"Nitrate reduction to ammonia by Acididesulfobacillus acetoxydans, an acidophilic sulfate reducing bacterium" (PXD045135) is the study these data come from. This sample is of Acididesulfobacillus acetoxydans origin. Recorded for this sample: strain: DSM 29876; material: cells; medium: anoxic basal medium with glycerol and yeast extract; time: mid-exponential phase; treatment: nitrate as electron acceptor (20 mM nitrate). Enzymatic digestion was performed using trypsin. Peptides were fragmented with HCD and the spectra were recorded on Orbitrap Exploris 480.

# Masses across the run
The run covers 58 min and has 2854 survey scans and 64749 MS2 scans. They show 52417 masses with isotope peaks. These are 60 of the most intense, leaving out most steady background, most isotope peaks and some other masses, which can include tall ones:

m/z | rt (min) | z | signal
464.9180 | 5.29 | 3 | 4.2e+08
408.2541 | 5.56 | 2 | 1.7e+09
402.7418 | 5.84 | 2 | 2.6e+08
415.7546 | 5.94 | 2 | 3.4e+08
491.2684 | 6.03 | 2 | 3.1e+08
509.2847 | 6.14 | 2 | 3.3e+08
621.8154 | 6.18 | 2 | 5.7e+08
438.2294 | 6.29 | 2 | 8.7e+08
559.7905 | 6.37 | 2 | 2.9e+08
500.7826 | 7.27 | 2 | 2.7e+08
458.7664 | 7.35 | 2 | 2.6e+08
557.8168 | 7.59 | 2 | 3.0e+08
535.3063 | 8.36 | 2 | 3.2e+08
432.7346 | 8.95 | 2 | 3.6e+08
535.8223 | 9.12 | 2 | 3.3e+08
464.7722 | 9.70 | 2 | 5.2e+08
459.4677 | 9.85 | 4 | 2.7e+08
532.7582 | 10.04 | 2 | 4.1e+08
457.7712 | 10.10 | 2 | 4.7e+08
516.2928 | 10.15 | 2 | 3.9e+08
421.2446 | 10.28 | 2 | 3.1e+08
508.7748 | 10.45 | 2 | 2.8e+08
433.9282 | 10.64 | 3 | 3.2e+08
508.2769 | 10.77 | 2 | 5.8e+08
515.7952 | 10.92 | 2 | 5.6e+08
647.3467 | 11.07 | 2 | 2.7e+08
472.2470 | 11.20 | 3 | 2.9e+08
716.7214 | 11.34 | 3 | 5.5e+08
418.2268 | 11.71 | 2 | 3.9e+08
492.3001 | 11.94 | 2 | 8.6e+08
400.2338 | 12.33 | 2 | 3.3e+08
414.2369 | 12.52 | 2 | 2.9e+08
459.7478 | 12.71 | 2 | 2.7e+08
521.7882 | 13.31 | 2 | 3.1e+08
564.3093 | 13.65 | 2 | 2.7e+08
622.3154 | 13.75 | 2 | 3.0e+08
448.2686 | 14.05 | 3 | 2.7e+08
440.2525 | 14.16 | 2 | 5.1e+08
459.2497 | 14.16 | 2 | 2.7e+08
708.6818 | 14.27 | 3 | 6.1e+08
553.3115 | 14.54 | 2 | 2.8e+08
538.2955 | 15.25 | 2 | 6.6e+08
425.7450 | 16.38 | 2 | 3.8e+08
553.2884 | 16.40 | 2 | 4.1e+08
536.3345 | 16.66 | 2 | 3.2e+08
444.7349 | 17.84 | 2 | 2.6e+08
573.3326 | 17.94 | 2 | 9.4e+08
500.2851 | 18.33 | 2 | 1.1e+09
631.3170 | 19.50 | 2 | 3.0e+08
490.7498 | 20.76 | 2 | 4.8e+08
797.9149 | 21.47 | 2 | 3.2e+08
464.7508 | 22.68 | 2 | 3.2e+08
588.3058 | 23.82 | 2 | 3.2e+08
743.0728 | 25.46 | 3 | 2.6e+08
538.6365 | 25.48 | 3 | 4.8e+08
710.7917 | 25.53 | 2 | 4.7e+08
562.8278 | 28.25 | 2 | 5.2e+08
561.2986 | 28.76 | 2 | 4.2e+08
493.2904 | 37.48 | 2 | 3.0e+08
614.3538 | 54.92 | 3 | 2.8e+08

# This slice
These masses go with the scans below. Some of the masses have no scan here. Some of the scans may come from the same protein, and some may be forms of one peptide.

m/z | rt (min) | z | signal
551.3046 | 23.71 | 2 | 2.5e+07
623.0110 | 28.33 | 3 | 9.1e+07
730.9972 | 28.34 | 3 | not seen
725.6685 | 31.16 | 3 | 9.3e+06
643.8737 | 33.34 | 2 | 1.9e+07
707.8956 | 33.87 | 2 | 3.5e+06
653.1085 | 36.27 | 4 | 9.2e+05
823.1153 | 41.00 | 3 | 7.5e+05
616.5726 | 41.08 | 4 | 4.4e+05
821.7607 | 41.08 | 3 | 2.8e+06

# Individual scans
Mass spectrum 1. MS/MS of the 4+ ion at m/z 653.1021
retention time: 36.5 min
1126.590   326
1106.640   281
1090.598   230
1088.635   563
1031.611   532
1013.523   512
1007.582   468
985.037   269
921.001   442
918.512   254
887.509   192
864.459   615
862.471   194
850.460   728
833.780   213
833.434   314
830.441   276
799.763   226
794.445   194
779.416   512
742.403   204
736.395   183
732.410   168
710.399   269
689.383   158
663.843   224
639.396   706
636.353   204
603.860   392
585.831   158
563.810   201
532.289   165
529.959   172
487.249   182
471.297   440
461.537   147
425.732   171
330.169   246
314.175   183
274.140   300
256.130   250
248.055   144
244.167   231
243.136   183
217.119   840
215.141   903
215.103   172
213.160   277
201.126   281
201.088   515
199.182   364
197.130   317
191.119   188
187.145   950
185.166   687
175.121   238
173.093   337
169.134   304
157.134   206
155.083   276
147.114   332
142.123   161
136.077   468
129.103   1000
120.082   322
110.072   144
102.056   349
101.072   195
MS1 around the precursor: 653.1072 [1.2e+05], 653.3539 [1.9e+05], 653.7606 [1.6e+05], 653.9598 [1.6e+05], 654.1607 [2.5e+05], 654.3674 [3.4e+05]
Assignment: ITDVDAKTVVQLAELYAGNHPAGVK
Estimated confidence: fairly high
Close rivals: none
Fragment ions:
101.072	immonium Q
102.056	immonium E
110.072	immonium H
129.103	y1-H2O
136.077	immonium Y
147.114	y1
187.145	a2
197.130	b2-H2O
215.141	b2
314.175	internal-LAE
330.169	b3
425.732	y9++
471.297	y5
563.810	y11++
585.831	b11++
663.843	y13++
689.383	y20+++
742.403	b14++
779.416	y8
833.434	y9-NH3
850.460	y9
1013.523	y10
1126.590	y11

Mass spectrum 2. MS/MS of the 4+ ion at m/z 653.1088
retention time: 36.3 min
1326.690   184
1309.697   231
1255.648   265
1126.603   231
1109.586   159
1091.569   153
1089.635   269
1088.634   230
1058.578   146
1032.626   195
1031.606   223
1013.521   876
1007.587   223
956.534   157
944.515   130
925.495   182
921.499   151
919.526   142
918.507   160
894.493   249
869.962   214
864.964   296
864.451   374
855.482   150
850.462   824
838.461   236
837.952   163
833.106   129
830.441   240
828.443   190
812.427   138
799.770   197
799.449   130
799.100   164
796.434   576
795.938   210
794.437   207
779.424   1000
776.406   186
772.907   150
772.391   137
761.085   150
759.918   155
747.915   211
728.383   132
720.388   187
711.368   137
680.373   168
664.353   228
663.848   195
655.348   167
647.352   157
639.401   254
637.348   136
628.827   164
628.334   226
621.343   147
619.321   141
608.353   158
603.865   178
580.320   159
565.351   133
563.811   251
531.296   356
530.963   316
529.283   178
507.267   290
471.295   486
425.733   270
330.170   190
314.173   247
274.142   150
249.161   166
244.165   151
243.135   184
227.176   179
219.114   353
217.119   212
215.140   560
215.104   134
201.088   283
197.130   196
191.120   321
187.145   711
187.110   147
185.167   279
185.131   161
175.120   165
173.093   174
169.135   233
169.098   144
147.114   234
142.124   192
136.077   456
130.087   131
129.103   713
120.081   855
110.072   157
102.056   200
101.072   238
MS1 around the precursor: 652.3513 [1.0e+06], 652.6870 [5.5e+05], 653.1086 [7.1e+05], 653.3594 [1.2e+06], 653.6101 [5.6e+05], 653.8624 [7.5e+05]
The same precursor as scan 1 and at about the same time. The peaks in common include scan 1's y5, y8, y9, y9++, y10, y11, y11++ and y13++.
Assignment: ITDVDAKTVVQLAELYAGNHPAGVK
Estimated confidence: high
Close rivals: none
Fragment ions:
101.072	immonium Q
102.056	immonium E
110.072	immonium H
129.103	y1-H2O
130.087	y1-NH3
136.077	immonium Y
147.114	y1
187.145	a2
197.130	b2-H2O
215.140	b2
314.173	internal-LAE
330.170	b3
425.733	y9++
471.295	y5
507.267	y10++
563.811	y11++
608.353	y6
619.321	y12-H2O++
628.334	y12++
655.348	y13-NH3++
663.848	y13++
664.353	y13++ M+1
720.388	y14++
779.424	y8
799.100	y23+++
850.462	y9
925.495	b9-H2O
944.515	b18++
1013.521	y10
1109.586	y11-NH3
1126.603	y11
1255.648	y12
1326.690	y13

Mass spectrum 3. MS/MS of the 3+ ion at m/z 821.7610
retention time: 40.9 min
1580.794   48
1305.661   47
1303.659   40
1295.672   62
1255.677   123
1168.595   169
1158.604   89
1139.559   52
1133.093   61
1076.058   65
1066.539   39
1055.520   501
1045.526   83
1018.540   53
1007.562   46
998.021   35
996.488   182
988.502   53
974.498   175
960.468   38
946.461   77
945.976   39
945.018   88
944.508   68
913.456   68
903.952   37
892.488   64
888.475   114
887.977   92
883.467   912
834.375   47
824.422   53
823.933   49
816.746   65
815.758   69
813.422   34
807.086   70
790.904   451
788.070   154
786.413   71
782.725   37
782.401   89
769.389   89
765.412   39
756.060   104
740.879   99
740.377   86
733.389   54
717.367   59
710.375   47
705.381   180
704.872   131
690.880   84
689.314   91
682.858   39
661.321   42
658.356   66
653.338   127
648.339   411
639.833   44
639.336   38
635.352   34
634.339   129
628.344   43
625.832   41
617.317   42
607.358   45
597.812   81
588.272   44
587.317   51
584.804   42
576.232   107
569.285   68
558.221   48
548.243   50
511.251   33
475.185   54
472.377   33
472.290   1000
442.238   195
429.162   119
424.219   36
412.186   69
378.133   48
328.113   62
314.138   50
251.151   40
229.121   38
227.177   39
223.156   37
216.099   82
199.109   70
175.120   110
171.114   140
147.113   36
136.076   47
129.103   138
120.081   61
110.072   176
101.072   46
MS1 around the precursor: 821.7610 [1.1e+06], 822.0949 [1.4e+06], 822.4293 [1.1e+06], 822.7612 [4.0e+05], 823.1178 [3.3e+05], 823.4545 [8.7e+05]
Assignment: TPDDFIKEVLHIGDPQADPTVR
Estimated confidence: high
Close rivals: none
Fragment ions:
101.072	immonium Q
110.072	immonium H
120.081	immonium F
171.114	a2
175.120	y1
199.109	b2
223.156	internal-LH-CO
229.121	internal-EV
251.151	internal-LH
314.138	b3
328.113	internal-PDD
378.133	internal-DDF
412.186	internal-DPQA
429.162	b4
442.238	y8++
472.290	y4
475.185	internal-PDDF
558.221	b5-H2O
576.232	b5
584.804	y11++
587.317	y5
588.272	internal-PDDFI
639.336	b11-H2O++
639.833	b11-NH3++
648.339	b11++
653.338	y12++
658.356	y6
661.321	a6
689.314	b6
704.872	b12++
733.389	b13++
769.389	y7-NH3
782.401	b14-NH3++
786.413	y7
790.904	b14++
815.758	p-H2O+++
823.933	y15++
883.467	y8
887.977	y16++
888.475	y16++ M+1
946.461	b8
996.488	b18++
1045.526	b9
1055.520	y10
1133.093	y20++
1158.604	b10
1168.595	y11
1295.672	b11
1305.661	y12
1580.794	b14

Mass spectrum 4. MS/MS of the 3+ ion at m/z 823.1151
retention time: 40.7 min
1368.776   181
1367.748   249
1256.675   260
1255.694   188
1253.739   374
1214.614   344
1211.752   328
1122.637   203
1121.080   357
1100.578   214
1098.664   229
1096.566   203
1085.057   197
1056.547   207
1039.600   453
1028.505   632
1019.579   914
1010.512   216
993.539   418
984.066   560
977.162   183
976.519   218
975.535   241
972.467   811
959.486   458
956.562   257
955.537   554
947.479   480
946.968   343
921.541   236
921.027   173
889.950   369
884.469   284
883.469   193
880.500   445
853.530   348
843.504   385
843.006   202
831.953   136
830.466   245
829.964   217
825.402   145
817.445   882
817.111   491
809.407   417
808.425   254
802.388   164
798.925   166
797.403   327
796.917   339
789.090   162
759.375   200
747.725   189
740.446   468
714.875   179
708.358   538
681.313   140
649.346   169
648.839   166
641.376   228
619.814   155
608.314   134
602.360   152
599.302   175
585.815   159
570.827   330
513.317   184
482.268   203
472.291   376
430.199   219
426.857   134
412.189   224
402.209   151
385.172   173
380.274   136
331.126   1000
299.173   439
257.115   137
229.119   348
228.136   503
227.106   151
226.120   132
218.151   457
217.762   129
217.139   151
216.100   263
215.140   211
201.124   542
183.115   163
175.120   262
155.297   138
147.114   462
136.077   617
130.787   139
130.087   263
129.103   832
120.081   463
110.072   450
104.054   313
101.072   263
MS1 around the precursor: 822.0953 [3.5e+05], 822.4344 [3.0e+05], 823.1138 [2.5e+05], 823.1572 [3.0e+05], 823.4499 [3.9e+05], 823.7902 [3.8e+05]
Assignment: ARTALQVLADTLNKYTPEYTAK
Estimated confidence: high
Close rivals: none
Fragment ions:
101.072	immonium Q
129.103	y1-H2O
130.087	y1-NH3
136.077	immonium Y
147.114	y1
201.124	y2-NH3
218.151	y2
482.268	y4
513.317	b5
570.827	b11++
599.302	y10-NH3++
641.376	b6
708.358	y6
714.875	y12++
740.446	b7
809.407	y7
817.111	p-H2O+++
817.445	p-NH3+++
829.964	b15++
830.466	b15++ M+1
853.530	b8
880.500	b16++
972.467	y8
993.539	b18++
1039.600	b10
1100.578	y9
1122.637	b11-H2O
1214.614	y10
1253.739	b12

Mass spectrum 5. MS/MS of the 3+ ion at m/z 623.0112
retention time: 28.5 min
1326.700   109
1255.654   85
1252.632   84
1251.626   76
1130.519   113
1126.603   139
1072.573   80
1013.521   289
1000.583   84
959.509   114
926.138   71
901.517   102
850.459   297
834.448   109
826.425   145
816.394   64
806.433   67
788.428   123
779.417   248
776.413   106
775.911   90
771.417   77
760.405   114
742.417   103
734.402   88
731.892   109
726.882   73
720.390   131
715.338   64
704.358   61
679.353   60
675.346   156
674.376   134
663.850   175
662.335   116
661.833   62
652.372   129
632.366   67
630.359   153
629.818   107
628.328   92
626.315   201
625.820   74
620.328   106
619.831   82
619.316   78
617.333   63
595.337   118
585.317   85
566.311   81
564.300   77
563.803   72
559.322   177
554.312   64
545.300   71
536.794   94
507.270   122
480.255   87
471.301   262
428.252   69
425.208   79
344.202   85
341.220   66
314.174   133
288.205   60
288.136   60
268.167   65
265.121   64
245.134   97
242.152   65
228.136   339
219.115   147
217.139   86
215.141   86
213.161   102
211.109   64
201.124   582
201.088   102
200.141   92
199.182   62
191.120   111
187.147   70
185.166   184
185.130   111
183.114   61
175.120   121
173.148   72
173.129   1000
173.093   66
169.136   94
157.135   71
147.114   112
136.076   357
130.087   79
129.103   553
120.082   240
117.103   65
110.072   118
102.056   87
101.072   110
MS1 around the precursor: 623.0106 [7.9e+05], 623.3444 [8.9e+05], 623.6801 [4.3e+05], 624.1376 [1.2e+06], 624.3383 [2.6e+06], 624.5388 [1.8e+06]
Compared with scan 1, this peptide measures about 742.37 Da lighter. The peaks in common include that scan's y1, y5, y8, y9, y10, y11, y11++ and y13++.
Assignment: TVVQLAELYAGNHPAGVK
Estimated confidence: high
Close rivals: none
Fragment ions:
101.072	immonium Q
102.056	immonium E
110.072	immonium H
129.103	y1-H2O
130.087	y1-NH3
136.076	immonium Y
147.114	y1
173.129	a2
183.114	b2-H2O
201.124	b2
228.136	internal-AGV
314.174	internal-LAE
341.220	internal-VQL
428.252	b4
471.301	y5
507.270	y10++
563.803	y11++
564.300	y11++ M+1
595.337	b6-NH3
617.333	p-NH3+++
619.316	y12-H2O++
628.328	y12++
663.850	y13++
720.390	y14++
775.911	y15-NH3++
776.413	y15-NH3++ M+1
779.417	y8
850.459	y9
1013.521	y10
1126.603	y11
1255.654	y12
1326.700	y13

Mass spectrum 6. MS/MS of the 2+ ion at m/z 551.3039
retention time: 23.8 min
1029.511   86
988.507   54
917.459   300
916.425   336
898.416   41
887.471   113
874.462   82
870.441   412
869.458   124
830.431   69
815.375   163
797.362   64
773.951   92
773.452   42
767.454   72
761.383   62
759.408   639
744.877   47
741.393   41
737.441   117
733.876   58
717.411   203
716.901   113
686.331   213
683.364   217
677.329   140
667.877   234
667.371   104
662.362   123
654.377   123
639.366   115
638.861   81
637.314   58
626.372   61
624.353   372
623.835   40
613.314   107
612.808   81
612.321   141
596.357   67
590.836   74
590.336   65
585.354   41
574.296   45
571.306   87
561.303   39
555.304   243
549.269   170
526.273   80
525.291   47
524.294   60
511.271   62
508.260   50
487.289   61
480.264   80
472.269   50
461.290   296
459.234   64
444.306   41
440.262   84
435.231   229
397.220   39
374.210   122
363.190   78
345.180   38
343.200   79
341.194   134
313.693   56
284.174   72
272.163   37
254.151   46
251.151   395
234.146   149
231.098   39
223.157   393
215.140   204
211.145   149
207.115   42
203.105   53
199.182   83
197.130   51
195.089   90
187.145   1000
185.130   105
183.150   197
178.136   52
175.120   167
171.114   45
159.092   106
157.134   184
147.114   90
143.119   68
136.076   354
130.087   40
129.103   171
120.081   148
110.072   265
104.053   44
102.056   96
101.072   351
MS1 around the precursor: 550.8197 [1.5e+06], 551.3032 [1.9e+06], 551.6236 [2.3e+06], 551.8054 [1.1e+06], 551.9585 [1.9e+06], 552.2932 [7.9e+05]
Assignment: TIQPLWESK
Estimated confidence: high
Close rivals: none
Fragment ions:
101.072	immonium Q
102.056	immonium E
129.103	y1-H2O
130.087	y1-NH3
147.114	y1
159.092	immonium W
187.145	a2
197.130	b2-H2O
215.140	b2
234.146	y2
343.200	b3
345.180	y3-H2O
363.190	y3
435.231	y7-H2O++
526.273	internal-PLWE
549.269	y4
662.362	y5
741.393	y6-H2O
759.408	y6
869.458	y7-H2O
870.441	y7-NH3
887.471	y7
Likely also present: HIPIYLTEDMVGHK, 3+, precursor 551.62. Ions: b2 251.151, y2 284.174, y3 341.194, y4 440.262, b4 461.290, y5 571.306, b5 624.353, y6 686.331, b6 737.441, y7 815.375, y8 916.425, y9 1029.511

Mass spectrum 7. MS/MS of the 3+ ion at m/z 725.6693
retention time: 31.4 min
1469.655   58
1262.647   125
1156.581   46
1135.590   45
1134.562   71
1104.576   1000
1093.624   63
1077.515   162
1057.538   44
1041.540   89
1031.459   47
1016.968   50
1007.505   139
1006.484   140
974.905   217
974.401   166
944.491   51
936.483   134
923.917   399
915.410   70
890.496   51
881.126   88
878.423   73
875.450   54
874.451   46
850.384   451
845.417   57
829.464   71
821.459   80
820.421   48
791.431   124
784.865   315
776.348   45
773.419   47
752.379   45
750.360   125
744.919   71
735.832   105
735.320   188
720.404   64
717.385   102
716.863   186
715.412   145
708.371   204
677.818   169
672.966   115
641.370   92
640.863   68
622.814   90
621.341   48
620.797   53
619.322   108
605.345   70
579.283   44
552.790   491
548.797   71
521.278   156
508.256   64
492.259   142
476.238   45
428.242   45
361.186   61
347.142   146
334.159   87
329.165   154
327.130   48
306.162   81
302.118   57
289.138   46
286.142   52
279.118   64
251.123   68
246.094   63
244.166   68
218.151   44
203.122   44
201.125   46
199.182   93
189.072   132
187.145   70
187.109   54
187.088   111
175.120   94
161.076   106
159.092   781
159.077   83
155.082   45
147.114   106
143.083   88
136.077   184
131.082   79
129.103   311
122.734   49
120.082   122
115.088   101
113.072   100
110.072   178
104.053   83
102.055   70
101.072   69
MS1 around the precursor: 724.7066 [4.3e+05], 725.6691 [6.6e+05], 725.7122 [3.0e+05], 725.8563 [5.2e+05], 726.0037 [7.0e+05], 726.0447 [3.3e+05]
Assignment: AAWFMVDNYAQQMSDRNK
Estimated confidence: high
Close rivals: none
Fragment ions:
101.072	immonium Q
104.053	immonium M
115.088	a2
120.082	immonium F
129.103	y1-H2O
131.082	y2++
136.077	immonium Y
143.083	b2
147.114	y1
159.092	immonium W
329.165	b3
476.238	b4
619.322	y5
620.797	y10++
677.818	y11++
735.320	y12++
750.360	y6
776.348	y13-NH3++
784.865	y13++
850.384	y14++
878.423	y7
915.410	y15-NH3++
923.917	y15++
1006.484	y8
1016.968	y16++
1077.515	y9
1469.655	y12
Likely also present: GMGTPADLSLFGER, 2+, precursor 725.86. Ions: y1 175.120, b2 189.072, b3 246.094, b4 347.142, y3 361.186, y4 508.256, y5 621.341, y6 708.371, y7 821.459, y8 936.483, y10 1104.576, y12 1262.647

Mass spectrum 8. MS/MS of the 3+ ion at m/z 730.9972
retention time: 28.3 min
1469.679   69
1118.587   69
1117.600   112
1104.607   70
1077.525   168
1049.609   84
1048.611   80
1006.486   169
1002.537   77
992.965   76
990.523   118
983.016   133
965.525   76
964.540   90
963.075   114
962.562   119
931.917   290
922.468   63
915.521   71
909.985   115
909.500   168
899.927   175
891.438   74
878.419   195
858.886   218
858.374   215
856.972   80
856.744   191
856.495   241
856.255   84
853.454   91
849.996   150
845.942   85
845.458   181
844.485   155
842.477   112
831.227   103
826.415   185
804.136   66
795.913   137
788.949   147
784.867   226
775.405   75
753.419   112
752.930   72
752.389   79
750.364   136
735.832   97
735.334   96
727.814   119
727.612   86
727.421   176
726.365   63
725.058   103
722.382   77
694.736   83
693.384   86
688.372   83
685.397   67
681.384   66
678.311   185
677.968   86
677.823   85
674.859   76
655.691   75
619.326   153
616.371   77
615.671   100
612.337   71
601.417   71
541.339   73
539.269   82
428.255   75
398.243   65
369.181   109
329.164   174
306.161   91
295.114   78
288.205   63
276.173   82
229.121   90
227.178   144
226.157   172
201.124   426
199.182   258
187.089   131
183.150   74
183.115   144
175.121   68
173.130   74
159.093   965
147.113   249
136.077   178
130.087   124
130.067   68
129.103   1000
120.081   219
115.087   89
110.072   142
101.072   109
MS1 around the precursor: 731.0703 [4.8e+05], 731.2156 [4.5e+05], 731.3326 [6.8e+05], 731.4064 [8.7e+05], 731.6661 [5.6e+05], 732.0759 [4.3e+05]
Compared with scan 7, this peptide measures about 15.98 Da heavier. The peaks in common include scan 7's y6, y7, y8, y9, y11++, y12, y12++ and y13++. Shifted by that mass, divided by the ion's charge: that scan's y14++ to 858.374, y15++ to 931.917.
Assignment: AAWFM[Oxidation]VDNYAQQMSDRNK
Estimated confidence: high
Close rivals: none
Fragment ions:
101.072	immonium Q
115.087	a2
120.081	immonium F
129.103	y1-H2O
130.087	y1-NH3
136.077	immonium Y
147.113	y1
159.093	immonium W
329.164	b3
539.269	y9++
619.326	y5
677.823	y11++
735.334	y12++
735.832	y12++ M+1
750.364	y6
784.867	y13++
858.374	y14++
878.419	y7
899.927	y15-CH4SO++
931.917	y15++
1006.486	y8
1077.525	y9
1469.679	y12
Likely also present: LLFKVSEEKDSALDEIQVK, 3+, precursor 731.07. Ions: b2 227.178, b5 601.417, y5 616.371, y7 844.485, y8 915.521

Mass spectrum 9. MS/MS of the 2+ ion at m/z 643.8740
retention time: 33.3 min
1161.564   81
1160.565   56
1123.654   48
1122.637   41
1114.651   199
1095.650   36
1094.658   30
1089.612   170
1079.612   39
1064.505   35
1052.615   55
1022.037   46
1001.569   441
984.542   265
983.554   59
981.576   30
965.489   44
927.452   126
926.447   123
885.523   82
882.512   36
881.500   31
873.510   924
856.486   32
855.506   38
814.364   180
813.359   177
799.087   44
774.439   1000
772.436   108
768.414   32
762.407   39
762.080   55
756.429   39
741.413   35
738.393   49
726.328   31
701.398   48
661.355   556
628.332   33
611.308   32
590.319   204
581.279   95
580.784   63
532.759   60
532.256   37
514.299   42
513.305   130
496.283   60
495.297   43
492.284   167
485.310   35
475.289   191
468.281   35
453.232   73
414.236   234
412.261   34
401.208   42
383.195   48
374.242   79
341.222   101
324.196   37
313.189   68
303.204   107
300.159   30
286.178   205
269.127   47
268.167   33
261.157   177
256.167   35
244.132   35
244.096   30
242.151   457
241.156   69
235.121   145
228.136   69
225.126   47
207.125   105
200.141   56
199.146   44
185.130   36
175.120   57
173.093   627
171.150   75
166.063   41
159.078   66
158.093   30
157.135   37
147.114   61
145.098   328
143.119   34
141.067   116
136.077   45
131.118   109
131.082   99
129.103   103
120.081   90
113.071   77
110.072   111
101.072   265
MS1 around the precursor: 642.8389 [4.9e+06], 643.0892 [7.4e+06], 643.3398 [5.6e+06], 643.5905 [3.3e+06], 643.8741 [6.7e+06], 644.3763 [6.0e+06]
Assignment: TALQVLADTLNK
Estimated confidence: high
Close rivals: none
Fragment ions:
101.072	immonium Q
129.103	y1-H2O
145.098	a2
147.114	y1
157.135	internal-AL-CO
173.093	b2
185.130	internal-AL
200.141	internal-QV-CO
228.136	internal-QV
242.151	internal-LQ
244.132	y2-NH3
261.157	y2
268.167	b3-H2O
286.178	b3
300.159	internal-LAD
313.189	internal-ALQ
341.222	internal-LQV
374.242	y3
401.208	internal-LADT
412.261	internal-ALQV
414.236	b4
475.289	y4
485.310	a5
492.284	y9-H2O++
495.297	b5-H2O
496.283	b5-NH3
513.305	b5
590.319	y5
661.355	y6
756.429	y7-H2O
774.439	y7
855.506	y8-H2O
856.486	y8-NH3
873.510	y8
983.554	y9-H2O
984.542	y9-NH3
1001.569	y9
1114.651	y10
Likely also present: GTQAAVLVDRFHIPHISTGDMFR, 4+, precursor 642.84. Ions: b2 159.078, y1 175.120, y3 453.232, y6 726.328, y7 813.359, y8 926.447, y10 1160.565

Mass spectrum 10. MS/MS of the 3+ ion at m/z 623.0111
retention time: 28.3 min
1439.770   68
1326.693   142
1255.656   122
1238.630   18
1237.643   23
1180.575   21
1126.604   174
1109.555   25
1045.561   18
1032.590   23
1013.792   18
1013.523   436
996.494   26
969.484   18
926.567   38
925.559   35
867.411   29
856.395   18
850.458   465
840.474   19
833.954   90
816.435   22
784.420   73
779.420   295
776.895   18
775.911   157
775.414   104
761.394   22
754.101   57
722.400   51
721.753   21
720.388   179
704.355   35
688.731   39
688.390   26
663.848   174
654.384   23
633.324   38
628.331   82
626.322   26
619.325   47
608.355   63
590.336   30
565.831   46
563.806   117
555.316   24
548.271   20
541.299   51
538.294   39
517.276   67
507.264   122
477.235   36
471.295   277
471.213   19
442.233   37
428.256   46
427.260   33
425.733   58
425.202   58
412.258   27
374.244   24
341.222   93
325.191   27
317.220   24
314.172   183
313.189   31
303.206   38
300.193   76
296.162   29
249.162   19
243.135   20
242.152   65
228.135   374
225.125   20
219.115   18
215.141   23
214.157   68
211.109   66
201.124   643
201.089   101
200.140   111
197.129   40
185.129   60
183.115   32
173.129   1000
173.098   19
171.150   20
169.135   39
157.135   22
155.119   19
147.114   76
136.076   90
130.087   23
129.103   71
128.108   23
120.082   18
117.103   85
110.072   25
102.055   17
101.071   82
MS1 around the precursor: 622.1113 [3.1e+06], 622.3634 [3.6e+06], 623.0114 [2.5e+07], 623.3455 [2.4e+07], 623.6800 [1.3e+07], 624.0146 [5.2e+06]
Same precursor as scan 5 and at about the same time. The peaks in common include that scan's y10++, y11, y11++, y12, y12++, y13, y13++ and y14++.
Assignment: TVVQLAELYAGNHPAGVK
Estimated confidence: high
Close rivals: none
Fragment ions:
101.071	immonium Q
102.055	immonium E
110.072	immonium H
129.103	y1-H2O
130.087	y1-NH3
136.076	immonium Y
147.114	y1
157.135	internal-LA-CO
173.129	a2
183.115	b2-H2O
185.129	internal-LA
200.140	internal-VQ-CO
201.089	internal-AE
201.124	b2
214.157	internal-QL-CO
215.141	internal-EL-CO
225.125	internal-EL-H2O
228.135	internal-VQ
242.152	internal-QL
243.135	internal-EL
296.162	internal-LAE-H2O
300.193	b3
303.206	y3
313.189	internal-QLA
314.172	internal-LAE
325.191	internal-PAGV
341.222	internal-VQL
374.244	y4
412.258	internal-VQLA
425.733	y9++
427.260	internal-LAEL
428.256	b4
442.233	internal-QLAE
471.295	y5
477.235	internal-AELY
507.264	y10++
563.806	y11++
608.355	y6
619.325	y12-H2O++
628.331	y12++
663.848	y13++
720.388	y14++
722.400	y7
775.414	y15-H2O++
775.911	y15-NH3++
779.420	y8
784.420	y15++
833.954	y16++
850.458	y9
996.494	y10-NH3
1013.523	y10
1126.604	y11
1237.643	y12-H2O
1238.630	y12-NH3
1255.656	y12
1326.693	y13
1439.770	y14

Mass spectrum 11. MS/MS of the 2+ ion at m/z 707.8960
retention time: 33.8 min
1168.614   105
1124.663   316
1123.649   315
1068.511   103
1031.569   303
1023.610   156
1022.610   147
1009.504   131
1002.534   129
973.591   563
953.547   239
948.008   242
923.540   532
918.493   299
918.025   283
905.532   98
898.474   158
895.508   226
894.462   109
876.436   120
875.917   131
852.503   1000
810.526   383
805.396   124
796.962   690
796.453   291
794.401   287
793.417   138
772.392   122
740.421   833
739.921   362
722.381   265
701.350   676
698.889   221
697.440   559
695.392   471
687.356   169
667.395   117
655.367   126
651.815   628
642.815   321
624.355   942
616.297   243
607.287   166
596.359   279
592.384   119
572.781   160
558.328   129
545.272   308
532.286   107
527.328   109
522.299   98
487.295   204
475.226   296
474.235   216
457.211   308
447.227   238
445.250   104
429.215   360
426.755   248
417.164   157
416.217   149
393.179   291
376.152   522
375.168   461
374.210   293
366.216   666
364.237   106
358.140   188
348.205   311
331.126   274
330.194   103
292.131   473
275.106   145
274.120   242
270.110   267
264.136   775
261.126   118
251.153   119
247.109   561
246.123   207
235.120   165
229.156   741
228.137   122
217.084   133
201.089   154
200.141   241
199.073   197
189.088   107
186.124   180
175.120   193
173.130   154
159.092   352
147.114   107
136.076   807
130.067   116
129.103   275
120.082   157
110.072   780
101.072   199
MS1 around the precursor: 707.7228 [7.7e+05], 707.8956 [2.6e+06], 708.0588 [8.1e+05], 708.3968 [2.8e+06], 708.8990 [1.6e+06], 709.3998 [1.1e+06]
Assignment: QYTVAPYLIHPL
Estimated confidence: high
Close rivals: none
Fragment ions:
101.072	a1
110.072	immonium H
136.076	immonium Y
229.156	y2
264.136	a2
274.120	b2-H2O
275.106	b2-NH3
292.131	b2
348.205	y3-H2O
364.237	internal-LIH
366.216	y3
374.210	internal-PYL
375.168	b3-H2O
376.152	b3-NH3
393.179	b3
426.755	y7++
445.250	internal-APYL
474.235	b4-H2O
475.226	b4-NH3
487.295	internal-PYLI
545.272	b5-H2O
592.384	y5
624.355	internal-PYLIH
698.889	p-H2O++
805.396	b7-H2O
852.503	y7
923.540	y8
1022.610	y9
1023.610	y9 M+1
1031.569	b9-H2O
1123.649	y10
1168.614	b10-H2O

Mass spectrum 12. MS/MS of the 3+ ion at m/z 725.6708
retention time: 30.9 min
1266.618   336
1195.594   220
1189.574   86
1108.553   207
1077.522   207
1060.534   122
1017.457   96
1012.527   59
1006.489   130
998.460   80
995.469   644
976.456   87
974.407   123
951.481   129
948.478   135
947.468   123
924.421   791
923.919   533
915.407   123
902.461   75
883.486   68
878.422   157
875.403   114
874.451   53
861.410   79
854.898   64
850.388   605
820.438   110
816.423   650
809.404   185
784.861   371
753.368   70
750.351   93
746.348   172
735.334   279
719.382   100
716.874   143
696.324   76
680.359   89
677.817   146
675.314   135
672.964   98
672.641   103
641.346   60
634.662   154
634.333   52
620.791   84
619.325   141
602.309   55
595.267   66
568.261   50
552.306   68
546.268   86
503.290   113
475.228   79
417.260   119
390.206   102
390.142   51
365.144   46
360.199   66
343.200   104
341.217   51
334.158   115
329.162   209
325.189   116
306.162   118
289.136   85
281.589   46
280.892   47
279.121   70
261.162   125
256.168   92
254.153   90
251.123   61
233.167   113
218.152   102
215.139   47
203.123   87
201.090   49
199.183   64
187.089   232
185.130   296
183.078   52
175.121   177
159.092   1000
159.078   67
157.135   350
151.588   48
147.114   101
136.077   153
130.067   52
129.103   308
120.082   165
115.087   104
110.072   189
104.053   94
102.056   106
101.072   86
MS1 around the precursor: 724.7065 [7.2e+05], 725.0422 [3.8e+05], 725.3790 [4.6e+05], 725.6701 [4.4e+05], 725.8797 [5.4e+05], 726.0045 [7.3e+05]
The same precursor as scan 7. The peaks in common include scan 7's y8, y9, y10++, y11++, y12++, y13++, y14++ and y15++.
Assignment: AAWFMVDNYAQQMSDRNK
Estimated confidence: high
Close rivals: none
Fragment ions:
101.072	immonium Q
104.053	immonium M
115.087	a2
120.082	immonium F
129.103	y1-H2O
136.077	immonium Y
147.114	y1
159.092	immonium W
261.162	y2
329.162	b3
417.260	y3
619.325	y5
620.791	y10++
677.817	y11++
735.334	y12++
750.351	y6
784.861	y13++
850.388	y14++
861.410	y7-NH3
878.422	y7
915.407	y15-NH3++
923.919	y15++
924.421	y15++ M+1
1006.489	y8
1077.522	y9
Likely also present: AIASLADENMFIR, 2+, precursor 725.88. Ions: y1 175.121, b2 185.130, b3 256.168, b4 343.200, y5 680.359, y6 809.404, y8 995.469, y9 1108.553, y10 1195.594, y11 1266.618

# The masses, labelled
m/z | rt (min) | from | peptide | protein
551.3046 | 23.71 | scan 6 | TIQPLWESK | Dimethyl sulfoxide reductase DmsA (A0A8S0WHC7)
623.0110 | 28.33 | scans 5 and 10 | TVVQLAELYAGNHPAGVK | Dimethyl sulfoxide reductase DmsA (A0A8S0WHC7)
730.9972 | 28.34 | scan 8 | AAWFM[Oxidation]VDNYAQQMSDRNK | Dimethyl sulfoxide reductase DmsA (A0A8S0WHC7)
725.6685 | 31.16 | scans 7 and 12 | AAWFMVDNYAQQMSDRNK | Dimethyl sulfoxide reductase DmsA (A0A8S0WHC7)
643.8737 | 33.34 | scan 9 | TALQVLADTLNK | Dimethyl sulfoxide reductase DmsA (A0A8S0WHC7)
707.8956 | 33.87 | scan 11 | QYTVAPYLIHPL | Dimethyl sulfoxide reductase DmsA (A0A8S0WHC7)
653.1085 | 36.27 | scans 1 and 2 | ITDVDAKTVVQLAELYAGNHPAGVK | Dimethyl sulfoxide reductase DmsA (A0A8S0WHC7)
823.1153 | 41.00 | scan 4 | ARTALQVLADTLNKYTPEYTAK | Dimethyl sulfoxide reductase DmsA (A0A8S0WHC7)
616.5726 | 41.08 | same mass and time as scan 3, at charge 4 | TPDDFIKEVLHIGDPQADPTVR | Dimethyl sulfoxide reductase DmsA (A0A8S0WHC7)
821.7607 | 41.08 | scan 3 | TPDDFIKEVLHIGDPQADPTVR | Dimethyl sulfoxide reductase DmsA (A0A8S0WHC7)

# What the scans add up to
- Scans 1, 2, 3, 4, 5, 6, 7, 8, 9, 10, 11 and 12: 8 peptides of Dimethyl sulfoxide reductase DmsA (DEACI_1722, A0A8S0WHC7). These scans cover residues 312-323, 375-421, 503-520, 574-582 and 604-625 of its 826 residues.